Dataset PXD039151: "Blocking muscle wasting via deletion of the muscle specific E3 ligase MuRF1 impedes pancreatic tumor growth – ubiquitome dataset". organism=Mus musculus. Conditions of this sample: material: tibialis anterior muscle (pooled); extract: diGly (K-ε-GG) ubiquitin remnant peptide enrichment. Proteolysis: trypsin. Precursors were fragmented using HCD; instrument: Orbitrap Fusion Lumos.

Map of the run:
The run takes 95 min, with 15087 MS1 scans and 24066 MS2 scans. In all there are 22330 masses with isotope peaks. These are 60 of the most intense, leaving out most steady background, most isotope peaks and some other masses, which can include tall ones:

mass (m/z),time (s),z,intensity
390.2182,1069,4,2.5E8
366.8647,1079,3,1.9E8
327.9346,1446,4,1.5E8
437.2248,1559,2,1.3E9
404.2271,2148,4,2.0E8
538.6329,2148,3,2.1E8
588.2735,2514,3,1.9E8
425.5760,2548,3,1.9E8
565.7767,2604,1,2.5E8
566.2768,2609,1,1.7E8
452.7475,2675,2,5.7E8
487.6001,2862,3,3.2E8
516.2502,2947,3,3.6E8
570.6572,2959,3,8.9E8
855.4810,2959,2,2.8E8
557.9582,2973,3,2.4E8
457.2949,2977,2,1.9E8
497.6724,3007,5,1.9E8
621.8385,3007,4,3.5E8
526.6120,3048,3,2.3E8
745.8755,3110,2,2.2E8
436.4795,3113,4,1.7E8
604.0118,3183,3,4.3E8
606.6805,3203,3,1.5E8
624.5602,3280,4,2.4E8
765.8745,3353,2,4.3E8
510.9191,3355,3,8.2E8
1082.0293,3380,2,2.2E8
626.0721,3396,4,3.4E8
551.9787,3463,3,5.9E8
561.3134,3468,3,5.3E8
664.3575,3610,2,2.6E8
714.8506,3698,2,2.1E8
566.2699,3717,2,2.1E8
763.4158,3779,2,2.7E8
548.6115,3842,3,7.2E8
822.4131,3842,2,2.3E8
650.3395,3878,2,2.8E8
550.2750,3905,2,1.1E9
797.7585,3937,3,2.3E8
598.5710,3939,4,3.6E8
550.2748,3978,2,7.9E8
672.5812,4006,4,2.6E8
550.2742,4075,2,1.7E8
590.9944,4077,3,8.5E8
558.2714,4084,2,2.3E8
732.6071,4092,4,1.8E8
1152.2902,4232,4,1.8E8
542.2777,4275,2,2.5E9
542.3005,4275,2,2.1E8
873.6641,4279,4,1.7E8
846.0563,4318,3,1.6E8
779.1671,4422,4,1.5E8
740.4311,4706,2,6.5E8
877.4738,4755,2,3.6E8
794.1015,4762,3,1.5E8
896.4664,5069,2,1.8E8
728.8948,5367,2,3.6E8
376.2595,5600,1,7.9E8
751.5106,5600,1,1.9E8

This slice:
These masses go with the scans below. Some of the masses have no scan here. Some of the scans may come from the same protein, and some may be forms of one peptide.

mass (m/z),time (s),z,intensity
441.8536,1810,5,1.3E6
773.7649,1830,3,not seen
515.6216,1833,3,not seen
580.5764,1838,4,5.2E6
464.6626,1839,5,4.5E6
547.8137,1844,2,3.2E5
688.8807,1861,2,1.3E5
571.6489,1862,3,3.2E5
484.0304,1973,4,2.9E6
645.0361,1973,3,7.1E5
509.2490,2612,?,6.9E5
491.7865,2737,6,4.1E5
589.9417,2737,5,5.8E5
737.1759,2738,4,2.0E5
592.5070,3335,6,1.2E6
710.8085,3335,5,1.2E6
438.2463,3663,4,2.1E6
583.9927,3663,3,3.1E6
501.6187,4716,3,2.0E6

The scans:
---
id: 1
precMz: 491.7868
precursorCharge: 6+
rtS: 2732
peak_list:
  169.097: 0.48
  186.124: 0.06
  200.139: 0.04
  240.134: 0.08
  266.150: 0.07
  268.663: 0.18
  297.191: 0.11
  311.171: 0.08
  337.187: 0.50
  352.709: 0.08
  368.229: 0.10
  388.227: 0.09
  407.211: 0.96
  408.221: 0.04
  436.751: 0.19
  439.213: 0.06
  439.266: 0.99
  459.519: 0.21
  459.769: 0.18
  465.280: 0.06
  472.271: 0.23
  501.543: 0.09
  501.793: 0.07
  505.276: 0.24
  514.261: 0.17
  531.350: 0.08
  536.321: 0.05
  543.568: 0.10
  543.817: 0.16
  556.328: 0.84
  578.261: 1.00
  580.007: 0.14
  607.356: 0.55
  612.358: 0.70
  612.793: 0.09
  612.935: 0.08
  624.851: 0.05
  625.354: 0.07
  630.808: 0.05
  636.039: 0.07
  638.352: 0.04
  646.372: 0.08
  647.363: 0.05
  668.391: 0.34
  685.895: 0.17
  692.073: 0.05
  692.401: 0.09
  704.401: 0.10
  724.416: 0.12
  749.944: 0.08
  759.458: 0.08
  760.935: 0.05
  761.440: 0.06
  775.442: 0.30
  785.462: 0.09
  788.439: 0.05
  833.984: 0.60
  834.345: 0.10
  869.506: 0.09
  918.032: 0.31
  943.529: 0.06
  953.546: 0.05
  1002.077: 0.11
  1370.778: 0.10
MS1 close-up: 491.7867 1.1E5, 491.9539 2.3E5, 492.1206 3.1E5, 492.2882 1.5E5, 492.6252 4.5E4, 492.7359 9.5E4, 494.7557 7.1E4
Marked peaks: y5 = 531.350; y6 = 646.372; y7 = 759.458; y12 = 1370.778; y12++ = 685.895; y13++ = 749.944; y14++ = 785.462; y15++ = 833.984; y15+++ = 556.328; y16++ = 869.506; y16+++ = 580.007; y17++ = 918.032; y17+++ = 612.358; y18++ = 953.546; y18+++ = 636.039; y19++ = 1002.077; y19+++ = 668.391; y20+++ = 692.073; b3 = 297.191; b4 = 368.229; b5 = 439.266; b6 = 536.321; b6++ = 268.663; b7 = 607.356; b8 = 704.401; b8++ = 352.709; b9 = 775.442; b9++ = 388.227; b10++ = 436.751; b11 = 943.529; b11++ = 472.271; int. PA = 169.097; int. AK = 200.139; int. PAA = 240.134; int. PAP = 266.150; int. PAAA = 311.171; int. APAP = 337.187; int. PAAAP = 408.221; int. PAPAK = 465.280; int. PAPAPA = 505.276; y20+++ 13C = 692.401
Peptide candidates:
1. KPAAAPAPAPAPAPAPAKPKEEKIDLSAIK 99%

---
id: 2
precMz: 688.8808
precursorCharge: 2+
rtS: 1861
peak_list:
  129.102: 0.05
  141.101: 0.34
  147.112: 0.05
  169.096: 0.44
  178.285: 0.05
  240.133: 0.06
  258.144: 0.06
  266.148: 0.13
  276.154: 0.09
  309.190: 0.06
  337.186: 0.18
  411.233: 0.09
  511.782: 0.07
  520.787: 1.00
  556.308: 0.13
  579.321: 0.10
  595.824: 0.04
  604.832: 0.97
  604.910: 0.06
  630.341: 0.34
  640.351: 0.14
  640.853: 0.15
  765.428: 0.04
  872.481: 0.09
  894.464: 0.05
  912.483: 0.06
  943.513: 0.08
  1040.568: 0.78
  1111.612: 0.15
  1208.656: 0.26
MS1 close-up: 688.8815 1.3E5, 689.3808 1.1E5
Marked peaks: y1 = 147.112; y2 = 276.154; y5 = 630.341; y6 = 872.481; y7 = 943.513; y8 = 1040.568; y8++ = 520.787; y9 = 1111.612; y9++ = 556.308; y10 = 1208.656; y10++ = 604.832; y11++ = 640.351; b2 = 169.096; b3 = 266.148; b4 = 337.186; y1-H2O = 129.102; y2-H2O = 258.144; y8-H2O++ = 511.782; y10-H2O++ = 595.824; a2 = 141.101; a4 = 309.190; int. APA = 240.133; int. PAK[GG] = 411.233; int. PAPAK[GG] = 579.321; y11++ 13C = 640.853
Peptide candidates:
1. PAPAPAK[GG]PKEEK 98%

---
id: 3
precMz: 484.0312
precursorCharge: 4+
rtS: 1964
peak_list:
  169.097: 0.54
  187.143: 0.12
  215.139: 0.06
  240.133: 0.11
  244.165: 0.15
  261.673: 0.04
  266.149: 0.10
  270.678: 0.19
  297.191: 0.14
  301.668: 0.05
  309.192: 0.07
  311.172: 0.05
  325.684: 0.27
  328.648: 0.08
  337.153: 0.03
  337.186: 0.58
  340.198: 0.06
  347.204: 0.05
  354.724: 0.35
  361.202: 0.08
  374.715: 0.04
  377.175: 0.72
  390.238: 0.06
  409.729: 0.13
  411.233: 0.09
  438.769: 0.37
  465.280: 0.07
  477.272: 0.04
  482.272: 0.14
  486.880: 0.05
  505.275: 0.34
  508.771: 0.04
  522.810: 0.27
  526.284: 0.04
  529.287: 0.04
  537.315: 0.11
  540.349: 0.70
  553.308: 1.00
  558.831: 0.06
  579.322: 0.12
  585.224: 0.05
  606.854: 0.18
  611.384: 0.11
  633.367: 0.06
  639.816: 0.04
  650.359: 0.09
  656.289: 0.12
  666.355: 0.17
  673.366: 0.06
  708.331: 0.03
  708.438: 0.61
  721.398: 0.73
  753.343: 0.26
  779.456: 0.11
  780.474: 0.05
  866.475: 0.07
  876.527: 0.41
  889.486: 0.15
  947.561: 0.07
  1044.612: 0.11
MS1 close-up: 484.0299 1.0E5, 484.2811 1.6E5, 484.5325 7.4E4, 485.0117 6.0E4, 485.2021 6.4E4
Marked peaks: y2 = 244.165; y5 = 540.349; y5++ = 270.678; y6 = 611.384; y7 = 708.438; y7++ = 354.724; y8++ = 390.238; y9 = 876.527; y9++ = 438.769; y10 = 947.561; y11 = 1044.612; y11++ = 522.810; y13++ = 606.854; b2 = 340.198; b3 = 411.233; b4 = 482.272; b5 = 553.308; b6 = 650.359; b6++ = 325.684; b7 = 721.398; b7++ = 361.202; b8++ = 409.729; b9 = 889.486; b11++ = 529.287; int. PA = 169.097; int. PAA = 240.133; int. PAP = 266.149; int. PAK = 297.191; int. PAAA = 311.172; int. APAP = 337.186; int. PAPAK = 465.280; int. PAPAPA = 505.275
Peptide candidates:
1. K[GG]PAAAPAPAPAPAPAPAKPK 98%

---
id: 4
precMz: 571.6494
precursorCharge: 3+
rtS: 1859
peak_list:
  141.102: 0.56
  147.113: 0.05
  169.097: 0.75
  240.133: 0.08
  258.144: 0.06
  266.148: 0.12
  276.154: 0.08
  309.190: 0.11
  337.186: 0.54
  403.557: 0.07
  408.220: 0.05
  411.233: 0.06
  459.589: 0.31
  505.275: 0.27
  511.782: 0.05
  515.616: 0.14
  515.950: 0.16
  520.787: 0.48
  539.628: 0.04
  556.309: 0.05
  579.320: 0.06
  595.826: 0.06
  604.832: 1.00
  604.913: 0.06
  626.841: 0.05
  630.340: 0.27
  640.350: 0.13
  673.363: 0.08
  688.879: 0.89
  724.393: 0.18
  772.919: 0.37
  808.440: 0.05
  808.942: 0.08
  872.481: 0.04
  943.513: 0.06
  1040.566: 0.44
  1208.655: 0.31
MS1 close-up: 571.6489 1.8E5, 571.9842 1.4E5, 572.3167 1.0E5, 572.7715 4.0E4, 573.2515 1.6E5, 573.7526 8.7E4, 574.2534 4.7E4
Against scan 2, the neutral mass is about 336.18 Da heavier. The two peak together, so the shorter may have broken off the longer in the ion source. The peaks in common include that scan's y6, y7, y8, y8++, y9++, y10, y10++ and y11++.
Marked peaks: y1 = 147.113; y2 = 276.154; y5 = 630.340; y6 = 872.481; y7 = 943.513; y8 = 1040.566; y8++ = 520.787; y9++ = 556.309; y10 = 1208.655; y10++ = 604.832; y11++ = 640.350; y12++ = 688.879; y13++ = 724.393; y14++ = 772.919; y14+++ = 515.616; y15++ = 808.440; b2 = 169.097; b3 = 266.148; b4 = 337.186; b6 = 505.275; b8 = 673.363; y2-H2O = 258.144; y8-H2O++ = 511.782; y10-H2O++ = 595.826; a2 = 141.102; a4 = 309.190; int. APA = 240.133; int. PAK[GG] = 411.233; int. PAPAK[GG] = 579.320; y14+++ 13C = 515.950; y15++ 13C = 808.942
Peptide candidates:
1. PAPAPAPAPAK[GG]PKEEK 98%

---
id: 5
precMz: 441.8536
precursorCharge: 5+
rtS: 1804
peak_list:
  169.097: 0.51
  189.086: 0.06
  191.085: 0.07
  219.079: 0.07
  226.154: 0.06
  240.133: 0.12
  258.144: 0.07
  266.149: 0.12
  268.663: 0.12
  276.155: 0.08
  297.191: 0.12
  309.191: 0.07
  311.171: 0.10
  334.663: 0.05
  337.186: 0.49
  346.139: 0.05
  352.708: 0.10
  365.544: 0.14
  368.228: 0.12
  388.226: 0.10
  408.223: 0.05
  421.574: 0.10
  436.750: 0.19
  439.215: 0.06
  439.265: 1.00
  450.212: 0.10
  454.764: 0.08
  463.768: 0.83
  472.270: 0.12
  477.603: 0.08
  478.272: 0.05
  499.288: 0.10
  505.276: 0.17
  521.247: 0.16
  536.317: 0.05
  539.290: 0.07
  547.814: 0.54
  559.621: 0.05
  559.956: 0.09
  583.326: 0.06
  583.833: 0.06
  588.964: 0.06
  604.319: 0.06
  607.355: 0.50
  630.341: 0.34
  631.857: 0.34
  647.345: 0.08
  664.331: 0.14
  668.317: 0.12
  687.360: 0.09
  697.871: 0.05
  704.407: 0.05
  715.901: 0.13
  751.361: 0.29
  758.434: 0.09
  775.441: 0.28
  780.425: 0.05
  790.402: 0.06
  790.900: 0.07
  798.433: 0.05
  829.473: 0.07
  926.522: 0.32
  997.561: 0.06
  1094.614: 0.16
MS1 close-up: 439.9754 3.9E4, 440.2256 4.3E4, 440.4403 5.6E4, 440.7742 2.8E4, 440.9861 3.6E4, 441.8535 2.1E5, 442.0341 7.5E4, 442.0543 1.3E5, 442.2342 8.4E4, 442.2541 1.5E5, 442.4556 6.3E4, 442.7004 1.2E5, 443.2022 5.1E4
Relative to scan 1, the neutral mass is about 740.45 Da lighter. The peaks in common include that scan's b6++, b7, b8, b8++, b9, b9++, b10++ and b11++. Shifted by that mass, divided by the ion's charge: that scan's y12 to 630.341 (y5 here), y15++ to 463.768 (y8++ here), y16++ to 499.288 (y9++ here), y17++ to 547.814 (y10++ here), y17+++ to 365.544 (y10+++ here).
Marked peaks: y2 = 276.155; y5 = 630.341; y6 = 758.434; y7 = 829.473; y8 = 926.522; y8++ = 463.768; y9 = 997.561; y9++ = 499.288; y10 = 1094.614; y10++ = 547.814; y10+++ = 365.544; y11++ = 583.326; y12++ = 631.857; y12+++ = 421.574; y14++ = 715.901; y14+++ = 477.603; b2 = 226.154; b3 = 297.191; b4 = 368.228; b5 = 439.265; b6 = 536.317; b6++ = 268.663; b7 = 607.355; b8 = 704.407; b8++ = 352.708; b9 = 775.441; b9++ = 388.226; b10++ = 436.750; b11++ = 472.270; y2-H2O = 258.144; y8-H2O++ = 454.764; int. PA = 169.097; int. PAA = 240.133; int. PAP = 266.149; int. PAAA = 311.171; int. APAP = 337.186; int. PAAAP = 408.223; int. PAPAPA = 505.276; y11++ 13C = 583.833
Peptide candidates:
1. KPAAAPAPAPAPAPAPAKPKEEK 99%

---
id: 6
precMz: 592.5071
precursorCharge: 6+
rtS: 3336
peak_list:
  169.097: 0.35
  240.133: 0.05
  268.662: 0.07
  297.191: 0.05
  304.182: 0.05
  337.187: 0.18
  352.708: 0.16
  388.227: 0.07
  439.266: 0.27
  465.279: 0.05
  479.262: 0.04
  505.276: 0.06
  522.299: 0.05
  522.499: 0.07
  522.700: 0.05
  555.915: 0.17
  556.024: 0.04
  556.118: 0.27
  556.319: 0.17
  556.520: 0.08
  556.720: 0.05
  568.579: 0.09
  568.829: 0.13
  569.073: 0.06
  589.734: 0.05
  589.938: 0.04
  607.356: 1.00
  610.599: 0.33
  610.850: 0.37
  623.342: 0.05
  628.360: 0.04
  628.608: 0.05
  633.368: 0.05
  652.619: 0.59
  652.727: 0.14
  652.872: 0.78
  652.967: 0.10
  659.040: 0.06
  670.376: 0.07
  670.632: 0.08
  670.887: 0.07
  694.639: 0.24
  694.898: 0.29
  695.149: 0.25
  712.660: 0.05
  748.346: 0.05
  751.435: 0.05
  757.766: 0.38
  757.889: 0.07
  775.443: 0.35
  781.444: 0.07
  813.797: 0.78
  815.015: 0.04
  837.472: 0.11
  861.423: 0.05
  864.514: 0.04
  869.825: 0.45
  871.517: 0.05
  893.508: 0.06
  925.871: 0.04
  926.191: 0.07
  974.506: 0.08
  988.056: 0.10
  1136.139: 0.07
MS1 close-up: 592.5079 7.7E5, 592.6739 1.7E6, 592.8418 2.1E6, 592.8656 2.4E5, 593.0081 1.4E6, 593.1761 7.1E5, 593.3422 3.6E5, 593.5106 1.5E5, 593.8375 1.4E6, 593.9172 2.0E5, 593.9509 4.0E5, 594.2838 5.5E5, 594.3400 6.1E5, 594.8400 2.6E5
Relative to scan 1, this peptide measures about 604.32 Da heavier. The peaks in common include that scan's b3, b5, b6++, b7, b8++, b9 and b9++. Moved by the same mass, divided by the ion's charge: scan 1's y12++ to 988.056 (y17++ here), y15++ to 1136.139 (y20++ here), y15+++ to 757.766 (y20+++ here), y16+++ to 781.444 (y21+++ here), y17+++ to 813.797 (y22+++ here).
Marked peaks: y5 = 623.342; y6 = 751.435; y7 = 864.514; y17++ = 988.056; y17+++ = 659.040; y20++ = 1136.139; y20+++ = 757.766; y21+++ = 781.444; y22+++ = 813.797; y23+++ = 837.472; y24+++ = 869.825; y25+++ = 893.508; y26+++ = 925.871; b3 = 297.191; b5 = 439.266; b6++ = 268.662; b7 = 607.356; b7++ = 304.182; b8++ = 352.708; b9 = 775.443; b9++ = 388.227; b13++ = 556.319; int. PA = 169.097; int. PAA = 240.133; int. APAP = 337.187; int. PAPAK = 465.279; int. PAAAPA = 479.262; int. PAPAPA = 505.276
Peptide candidates:
1. KPAAAPAPAPAPAPAPAKPKEEKIDLSAIKIEFSK 90%

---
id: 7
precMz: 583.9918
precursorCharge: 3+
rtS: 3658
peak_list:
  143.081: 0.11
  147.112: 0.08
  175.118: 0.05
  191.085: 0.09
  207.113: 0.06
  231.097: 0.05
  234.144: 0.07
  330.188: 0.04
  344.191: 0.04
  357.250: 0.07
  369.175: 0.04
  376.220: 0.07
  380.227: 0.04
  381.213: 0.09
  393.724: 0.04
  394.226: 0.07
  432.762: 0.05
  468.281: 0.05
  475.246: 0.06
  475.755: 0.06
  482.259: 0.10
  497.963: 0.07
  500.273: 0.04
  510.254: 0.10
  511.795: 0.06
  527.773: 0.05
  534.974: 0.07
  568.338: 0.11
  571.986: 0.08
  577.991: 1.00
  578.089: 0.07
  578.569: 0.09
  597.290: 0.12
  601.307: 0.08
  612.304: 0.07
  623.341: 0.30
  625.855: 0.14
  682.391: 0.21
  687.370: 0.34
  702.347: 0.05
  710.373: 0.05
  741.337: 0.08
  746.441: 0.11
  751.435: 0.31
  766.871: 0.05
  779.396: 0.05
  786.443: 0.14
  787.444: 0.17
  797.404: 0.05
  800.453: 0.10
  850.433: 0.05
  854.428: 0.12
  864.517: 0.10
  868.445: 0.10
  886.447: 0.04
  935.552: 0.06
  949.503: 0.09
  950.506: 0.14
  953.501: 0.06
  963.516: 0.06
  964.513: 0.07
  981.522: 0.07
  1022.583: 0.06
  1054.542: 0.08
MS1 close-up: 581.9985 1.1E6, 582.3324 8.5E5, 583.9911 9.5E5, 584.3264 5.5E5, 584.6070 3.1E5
Compared with scan 6, the neutral mass is about 1800.05 Da lighter. The peaks in common include scan 6's y5, y6 and y7.
Marked peaks: y1 = 147.112; y2 = 234.144; y3 = 381.213; y4 = 510.254; y5 = 623.341; y6 = 751.435; y6++ = 376.220; y7 = 864.517; y7++ = 432.762; y8 = 935.552; y8++ = 468.281; y9 = 1022.583; y9++ = 511.795; y10++ = 568.338; y11++ = 625.855; y12++ = 682.391; y13++ = 746.441; y13+++ = 497.963; b4 = 500.273; b8 = 886.447; b3-H2O = 369.175; b4-H2O = 482.259; b5-H2O = 597.290; b6-H2O = 710.373; b7-H2O = 797.404; b8-H2O = 868.445; b9-H2O = 981.522; a2 = 231.097; precursor-H2O+++ = 577.991
Peptide candidates:
1. EEKIDLSAIKIEFSK 99%

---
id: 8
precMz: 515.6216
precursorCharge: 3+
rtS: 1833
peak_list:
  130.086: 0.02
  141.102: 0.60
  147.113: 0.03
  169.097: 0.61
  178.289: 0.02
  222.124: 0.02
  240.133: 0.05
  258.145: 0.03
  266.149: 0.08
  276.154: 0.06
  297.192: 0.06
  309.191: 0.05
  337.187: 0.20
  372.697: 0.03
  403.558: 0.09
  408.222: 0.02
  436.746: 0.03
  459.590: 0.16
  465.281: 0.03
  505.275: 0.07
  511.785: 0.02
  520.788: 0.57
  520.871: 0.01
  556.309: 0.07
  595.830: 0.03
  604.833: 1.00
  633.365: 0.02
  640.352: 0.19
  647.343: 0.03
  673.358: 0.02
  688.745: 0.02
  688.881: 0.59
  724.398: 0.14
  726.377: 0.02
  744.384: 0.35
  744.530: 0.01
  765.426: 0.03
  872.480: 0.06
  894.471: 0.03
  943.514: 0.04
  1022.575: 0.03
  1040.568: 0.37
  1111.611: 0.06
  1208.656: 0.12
Relative to scan 4, the neutral mass is about 168.08 Da lighter. Shared peaks include scan 4's y8, y8++, y9++, y10, y10++, y11++, y12++ and y13++. Shifted by that mass, divided by the ion's charge: scan 4's y14+++ to 459.590 (y12+++ here).
Marked peaks: y1 = 147.113; y2 = 276.154; y4 = 647.343; y5 = 744.384; y5++ = 372.697; y6 = 872.480; y6++ = 436.746; y7 = 943.514; y8 = 1040.568; y8++ = 520.788; y9 = 1111.611; y9++ = 556.309; y10 = 1208.656; y10++ = 604.833; y11++ = 640.352; y12++ = 688.881; y12+++ = 459.590; y13++ = 724.398; b2 = 169.097; b3 = 266.149; b4 = 337.187; b6 = 505.275; b8 = 673.358; y1-NH3 = 130.086; y2-H2O = 258.145; y5-H2O = 726.377; y8-H2O++ = 511.785; y10-H2O++ = 595.830; a2 = 141.102; a4 = 309.191; int. APA = 240.133; int. PAK = 297.192; int. PAPAK = 465.281; int. PAKPK[GG]E = 765.426
Peptide candidates:
1. PAPAPAPAKPK[GG]EEK 99%

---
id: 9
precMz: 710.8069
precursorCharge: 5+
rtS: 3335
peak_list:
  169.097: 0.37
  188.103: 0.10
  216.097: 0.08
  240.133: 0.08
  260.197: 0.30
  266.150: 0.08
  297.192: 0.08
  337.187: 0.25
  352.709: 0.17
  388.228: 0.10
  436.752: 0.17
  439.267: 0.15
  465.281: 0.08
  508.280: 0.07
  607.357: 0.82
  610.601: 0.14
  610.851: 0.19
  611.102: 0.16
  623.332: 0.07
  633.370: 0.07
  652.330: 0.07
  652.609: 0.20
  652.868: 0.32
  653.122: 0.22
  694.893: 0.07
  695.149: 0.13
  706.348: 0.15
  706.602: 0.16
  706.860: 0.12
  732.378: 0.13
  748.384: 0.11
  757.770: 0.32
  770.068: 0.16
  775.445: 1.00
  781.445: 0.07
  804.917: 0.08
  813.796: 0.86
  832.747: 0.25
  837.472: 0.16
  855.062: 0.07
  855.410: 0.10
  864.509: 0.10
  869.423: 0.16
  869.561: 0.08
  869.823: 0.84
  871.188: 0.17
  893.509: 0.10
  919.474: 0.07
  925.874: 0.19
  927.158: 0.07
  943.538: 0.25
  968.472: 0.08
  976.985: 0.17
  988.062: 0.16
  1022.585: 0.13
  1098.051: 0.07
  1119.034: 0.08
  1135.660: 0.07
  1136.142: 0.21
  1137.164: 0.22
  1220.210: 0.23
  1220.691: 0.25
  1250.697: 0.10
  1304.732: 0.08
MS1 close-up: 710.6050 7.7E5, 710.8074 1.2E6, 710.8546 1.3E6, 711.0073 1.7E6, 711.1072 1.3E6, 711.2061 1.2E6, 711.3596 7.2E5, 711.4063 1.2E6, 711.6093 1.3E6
Same neutral mass as scan 6, at another charge and at about the same time. The peaks in common include scan 6's y20++, y20+++, y21+++, y22+++, y23+++, y24+++, y25+++ and y26+++.
Marked peaks: y5 = 623.332; y7 = 864.509; y9 = 1022.585; y10 = 1135.660; y11 = 1250.697; y17++ = 988.062; y20++ = 1136.142; y20+++ = 757.770; y21+++ = 781.445; y22++ = 1220.210; y22+++ = 813.796; y23+++ = 837.472; y24+++ = 869.823; y25+++ = 893.509; y26+++ = 925.874; b3 = 297.192; b5 = 439.267; b7 = 607.357; b8++ = 352.709; b9 = 775.445; b9++ = 388.228; b10++ = 436.752; b11 = 943.538; int. PA = 169.097; int. PAA = 240.133; int. PAP = 266.150; int. APAP = 337.187; int. PAPAK = 465.281
Peptide candidates:
1. KPAAAPAPAPAPAPAPAKPKEEKIDLSAIKIEFSK 99%

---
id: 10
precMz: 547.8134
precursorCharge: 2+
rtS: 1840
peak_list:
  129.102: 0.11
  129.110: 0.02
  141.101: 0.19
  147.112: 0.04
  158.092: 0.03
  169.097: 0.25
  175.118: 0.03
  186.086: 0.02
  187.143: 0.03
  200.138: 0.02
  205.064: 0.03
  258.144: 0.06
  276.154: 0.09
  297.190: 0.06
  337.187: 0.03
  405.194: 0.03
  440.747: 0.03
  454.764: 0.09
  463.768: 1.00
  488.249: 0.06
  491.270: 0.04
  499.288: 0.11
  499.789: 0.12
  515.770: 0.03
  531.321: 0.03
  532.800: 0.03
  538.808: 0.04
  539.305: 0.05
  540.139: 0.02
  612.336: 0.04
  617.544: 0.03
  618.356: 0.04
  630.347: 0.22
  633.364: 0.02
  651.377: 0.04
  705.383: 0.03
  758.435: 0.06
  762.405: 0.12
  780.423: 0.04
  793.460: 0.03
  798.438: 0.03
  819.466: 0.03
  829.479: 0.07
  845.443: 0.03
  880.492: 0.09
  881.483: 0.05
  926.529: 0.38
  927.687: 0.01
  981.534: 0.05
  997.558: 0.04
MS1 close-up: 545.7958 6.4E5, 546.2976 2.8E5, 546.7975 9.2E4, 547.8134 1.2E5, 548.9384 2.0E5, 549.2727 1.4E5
Compared with scan 5, this peptide measures about 1110.62 Da lighter. Shared peaks include scan 5's y2, y5, y6, y7, y8, y8++, y9 and y9++.
Marked peaks: y1 = 147.112; y2 = 276.154; y3 = 405.194; y5 = 630.347; y6 = 758.435; y7 = 829.479; y8 = 926.529; y8++ = 463.768; y9 = 997.558; y9++ = 499.288; b2 = 169.097; b4 = 337.187; b8 = 819.466; y1-H2O = 129.102; y2-H2O = 258.144; y5-H2O = 612.336; y8-H2O++ = 454.764; a2 = 141.101; precursor-H2O++ = 538.808; precursor-NH3++ = 539.305; int. AK = 200.138; int. PAK = 297.190; int. PAKPKE = 651.377; y9++ 13C = 499.789
Peptide candidates:
1. PAPAKPKEEK 99%

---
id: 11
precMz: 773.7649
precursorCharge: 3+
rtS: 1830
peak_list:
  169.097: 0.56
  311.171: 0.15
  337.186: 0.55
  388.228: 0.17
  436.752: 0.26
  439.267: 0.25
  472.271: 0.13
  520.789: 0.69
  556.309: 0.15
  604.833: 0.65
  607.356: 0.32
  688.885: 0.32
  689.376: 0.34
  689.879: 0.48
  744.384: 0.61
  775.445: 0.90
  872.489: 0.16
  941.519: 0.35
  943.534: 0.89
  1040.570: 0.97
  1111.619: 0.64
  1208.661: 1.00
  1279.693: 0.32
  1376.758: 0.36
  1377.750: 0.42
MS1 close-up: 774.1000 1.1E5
Relative to scan 5, this peptide measures about 114.04 Da heavier. Recurring here: that scan's b5, b7, b9, b9++, b10++ and b11++. Shifted by that mass: that scan's y5 to 744.384.
Marked peaks: y5 = 744.384; b5 = 439.267; b7 = 607.356; b9 = 775.445; b9++ = 388.228; b10 = 872.489; b10++ = 436.752; b11 = 943.534; b11++ = 472.271; b12 = 1040.570; b12++ = 520.789; b13 = 1111.619; b13++ = 556.309; b14 = 1208.661; b14++ = 604.833; b15 = 1279.693; b16 = 1376.758; b16++ = 688.885; int. PA = 169.097; int. PAAA = 311.171; int. APAP = 337.186
Peptide candidates:
1. KPAAAPAPAPAPAPAPAKPK[GG]EEK 98%

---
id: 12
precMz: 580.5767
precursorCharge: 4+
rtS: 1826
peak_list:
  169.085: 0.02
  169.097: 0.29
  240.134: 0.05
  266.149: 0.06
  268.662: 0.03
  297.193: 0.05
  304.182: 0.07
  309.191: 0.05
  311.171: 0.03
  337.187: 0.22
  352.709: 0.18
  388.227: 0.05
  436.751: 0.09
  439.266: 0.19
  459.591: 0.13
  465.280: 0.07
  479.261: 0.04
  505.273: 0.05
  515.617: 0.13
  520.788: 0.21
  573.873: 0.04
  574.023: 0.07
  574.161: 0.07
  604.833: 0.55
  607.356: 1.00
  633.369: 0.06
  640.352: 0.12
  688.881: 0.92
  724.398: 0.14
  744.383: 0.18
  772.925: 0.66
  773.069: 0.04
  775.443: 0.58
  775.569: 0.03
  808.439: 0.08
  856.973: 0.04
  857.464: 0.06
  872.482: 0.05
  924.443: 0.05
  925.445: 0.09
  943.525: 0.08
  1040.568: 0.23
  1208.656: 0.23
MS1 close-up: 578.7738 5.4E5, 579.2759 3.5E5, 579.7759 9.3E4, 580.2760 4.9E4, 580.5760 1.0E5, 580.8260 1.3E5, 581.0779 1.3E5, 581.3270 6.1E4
Same neutral mass as scan 11, in a different charge state and at about the same time. The peaks in common include scan 11's b10, b10++, b11, b12++, b14, b14++, b16++ and y5.
Marked peaks: y5 = 744.383; y8 = 1040.568; y12+++ = 459.591; y14++ = 772.925; y14+++ = 515.617; y15++ = 808.439; y16++ = 856.973; b3 = 297.193; b5 = 439.266; b6++ = 268.662; b7 = 607.356; b7++ = 304.182; b8++ = 352.709; b9 = 775.443; b9++ = 388.227; b10 = 872.482; b10++ = 436.751; b11 = 943.525; b12++ = 520.788; b14 = 1208.656; b14++ = 604.833; b15++ = 640.352; b16++ = 688.881; b17++ = 724.398; int. PA = 169.097; int. PAA = 240.134; int. PAP = 266.149; int. PAAA = 311.171; int. APAP = 337.187; int. PAPAK = 465.280; int. PAAAPA = 479.261; int. PAPAPA = 505.273
Peptide candidates:
1. KPAAAPAPAPAPAPAPAKPK[GG]EEK 85%
2. KPAAAPAPAPAPAPAPAKPKEEK[GG] 10%

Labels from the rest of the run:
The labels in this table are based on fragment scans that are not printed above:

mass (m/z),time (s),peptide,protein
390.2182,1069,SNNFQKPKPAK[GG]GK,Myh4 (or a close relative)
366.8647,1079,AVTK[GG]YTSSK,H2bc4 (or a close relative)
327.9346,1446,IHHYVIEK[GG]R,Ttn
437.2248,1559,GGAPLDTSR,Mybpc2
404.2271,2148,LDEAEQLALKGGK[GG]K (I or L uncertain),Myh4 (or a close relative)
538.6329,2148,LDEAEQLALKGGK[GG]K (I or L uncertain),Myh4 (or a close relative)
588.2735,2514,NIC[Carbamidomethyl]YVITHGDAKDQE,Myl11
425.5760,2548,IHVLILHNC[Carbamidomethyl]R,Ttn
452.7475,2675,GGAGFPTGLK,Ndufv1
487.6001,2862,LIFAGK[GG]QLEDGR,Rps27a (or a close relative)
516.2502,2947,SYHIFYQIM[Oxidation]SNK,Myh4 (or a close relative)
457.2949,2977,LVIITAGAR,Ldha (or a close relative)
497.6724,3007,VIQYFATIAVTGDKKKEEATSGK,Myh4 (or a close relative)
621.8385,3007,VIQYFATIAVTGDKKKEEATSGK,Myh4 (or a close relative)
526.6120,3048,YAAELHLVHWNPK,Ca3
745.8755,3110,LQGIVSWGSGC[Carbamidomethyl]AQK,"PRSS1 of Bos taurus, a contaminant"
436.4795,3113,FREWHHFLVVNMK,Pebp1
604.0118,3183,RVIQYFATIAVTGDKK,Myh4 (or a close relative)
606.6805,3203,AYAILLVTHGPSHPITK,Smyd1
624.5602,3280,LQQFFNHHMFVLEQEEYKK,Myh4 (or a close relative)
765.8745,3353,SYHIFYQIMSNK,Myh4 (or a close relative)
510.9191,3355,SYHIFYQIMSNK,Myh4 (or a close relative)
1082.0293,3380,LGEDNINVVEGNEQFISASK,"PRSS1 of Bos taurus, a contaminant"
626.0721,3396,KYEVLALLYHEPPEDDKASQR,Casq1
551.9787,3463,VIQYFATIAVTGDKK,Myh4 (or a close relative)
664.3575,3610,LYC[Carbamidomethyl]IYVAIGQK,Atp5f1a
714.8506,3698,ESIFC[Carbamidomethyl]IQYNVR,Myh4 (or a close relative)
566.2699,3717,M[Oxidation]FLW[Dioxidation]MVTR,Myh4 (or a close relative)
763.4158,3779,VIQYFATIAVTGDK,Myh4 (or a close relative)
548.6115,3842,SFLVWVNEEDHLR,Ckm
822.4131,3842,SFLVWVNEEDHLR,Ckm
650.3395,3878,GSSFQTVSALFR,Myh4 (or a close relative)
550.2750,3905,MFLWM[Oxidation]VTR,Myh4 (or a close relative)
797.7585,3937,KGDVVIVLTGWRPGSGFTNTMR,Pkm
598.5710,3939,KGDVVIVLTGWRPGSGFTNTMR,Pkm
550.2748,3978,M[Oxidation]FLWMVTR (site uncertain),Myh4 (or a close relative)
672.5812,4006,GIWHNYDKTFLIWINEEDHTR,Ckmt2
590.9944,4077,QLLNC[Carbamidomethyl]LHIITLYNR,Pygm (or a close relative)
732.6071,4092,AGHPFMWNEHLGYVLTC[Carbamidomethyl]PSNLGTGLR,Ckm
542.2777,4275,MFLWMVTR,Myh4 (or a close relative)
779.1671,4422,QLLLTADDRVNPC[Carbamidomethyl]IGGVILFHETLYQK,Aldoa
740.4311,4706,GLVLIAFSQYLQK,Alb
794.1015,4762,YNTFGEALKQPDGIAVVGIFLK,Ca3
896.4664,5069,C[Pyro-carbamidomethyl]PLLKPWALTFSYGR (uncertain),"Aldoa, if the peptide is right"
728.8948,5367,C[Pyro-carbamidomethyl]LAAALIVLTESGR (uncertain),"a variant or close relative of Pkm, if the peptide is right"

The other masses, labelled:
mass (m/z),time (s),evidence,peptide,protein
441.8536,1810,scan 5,KPAAAPAPAPAPAPAPAKPKEEK,Myl1
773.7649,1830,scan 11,KPAAAPAPAPAPAPAPAKPK[GG]EEK,Myl1
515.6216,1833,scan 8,PAPAPAPAKPK[GG]EEK,Myl1
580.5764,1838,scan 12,KPAAAPAPAPAPAPAPAKPK[GG]EEK (site uncertain),Myl1
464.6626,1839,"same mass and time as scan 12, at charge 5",KPAAAPAPAPAPAPAPAKPK[GG]EEK (site uncertain),Myl1
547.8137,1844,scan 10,PAPAKPKEEK,Myl1
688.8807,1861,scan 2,PAPAPAK[GG]PKEEK,Myl1
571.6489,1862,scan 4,PAPAPAPAPAK[GG]PKEEK,Myl1
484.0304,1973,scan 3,K[GG]PAAAPAPAPAPAPAPAKPK,Myl1
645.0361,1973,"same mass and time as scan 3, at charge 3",K[GG]PAAAPAPAPAPAPAPAKPK,Myl1
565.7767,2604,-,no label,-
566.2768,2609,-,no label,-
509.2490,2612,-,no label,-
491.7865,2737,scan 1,KPAAAPAPAPAPAPAPAKPKEEKIDLSAIK,Myl1
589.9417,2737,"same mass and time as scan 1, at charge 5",KPAAAPAPAPAPAPAPAKPKEEKIDLSAIK,Myl1
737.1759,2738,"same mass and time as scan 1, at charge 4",KPAAAPAPAPAPAPAPAKPKEEKIDLSAIK,Myl1
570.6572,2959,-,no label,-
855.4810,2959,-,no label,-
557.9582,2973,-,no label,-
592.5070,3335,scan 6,KPAAAPAPAPAPAPAPAKPKEEKIDLSAIKIEFSK,Myl1
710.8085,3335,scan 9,KPAAAPAPAPAPAPAPAKPKEEKIDLSAIKIEFSK,Myl1
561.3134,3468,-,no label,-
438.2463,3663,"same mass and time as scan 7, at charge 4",EEKIDLSAIKIEFSK,Myl1
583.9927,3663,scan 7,EEKIDLSAIKIEFSK,Myl1
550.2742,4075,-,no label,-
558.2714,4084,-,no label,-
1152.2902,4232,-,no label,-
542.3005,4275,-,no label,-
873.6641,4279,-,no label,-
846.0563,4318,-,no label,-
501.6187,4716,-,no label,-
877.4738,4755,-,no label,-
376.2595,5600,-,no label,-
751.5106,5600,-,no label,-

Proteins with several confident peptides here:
- Scans 1, 2, 3, 4, 5, 6, 7, 8, 9, 10, 11 and 12: 9 peptides of Myosin light chain 1/3, skeletal muscle isoform (Myl1, P05977). These scans cover residues 9-43 of its 188 residues.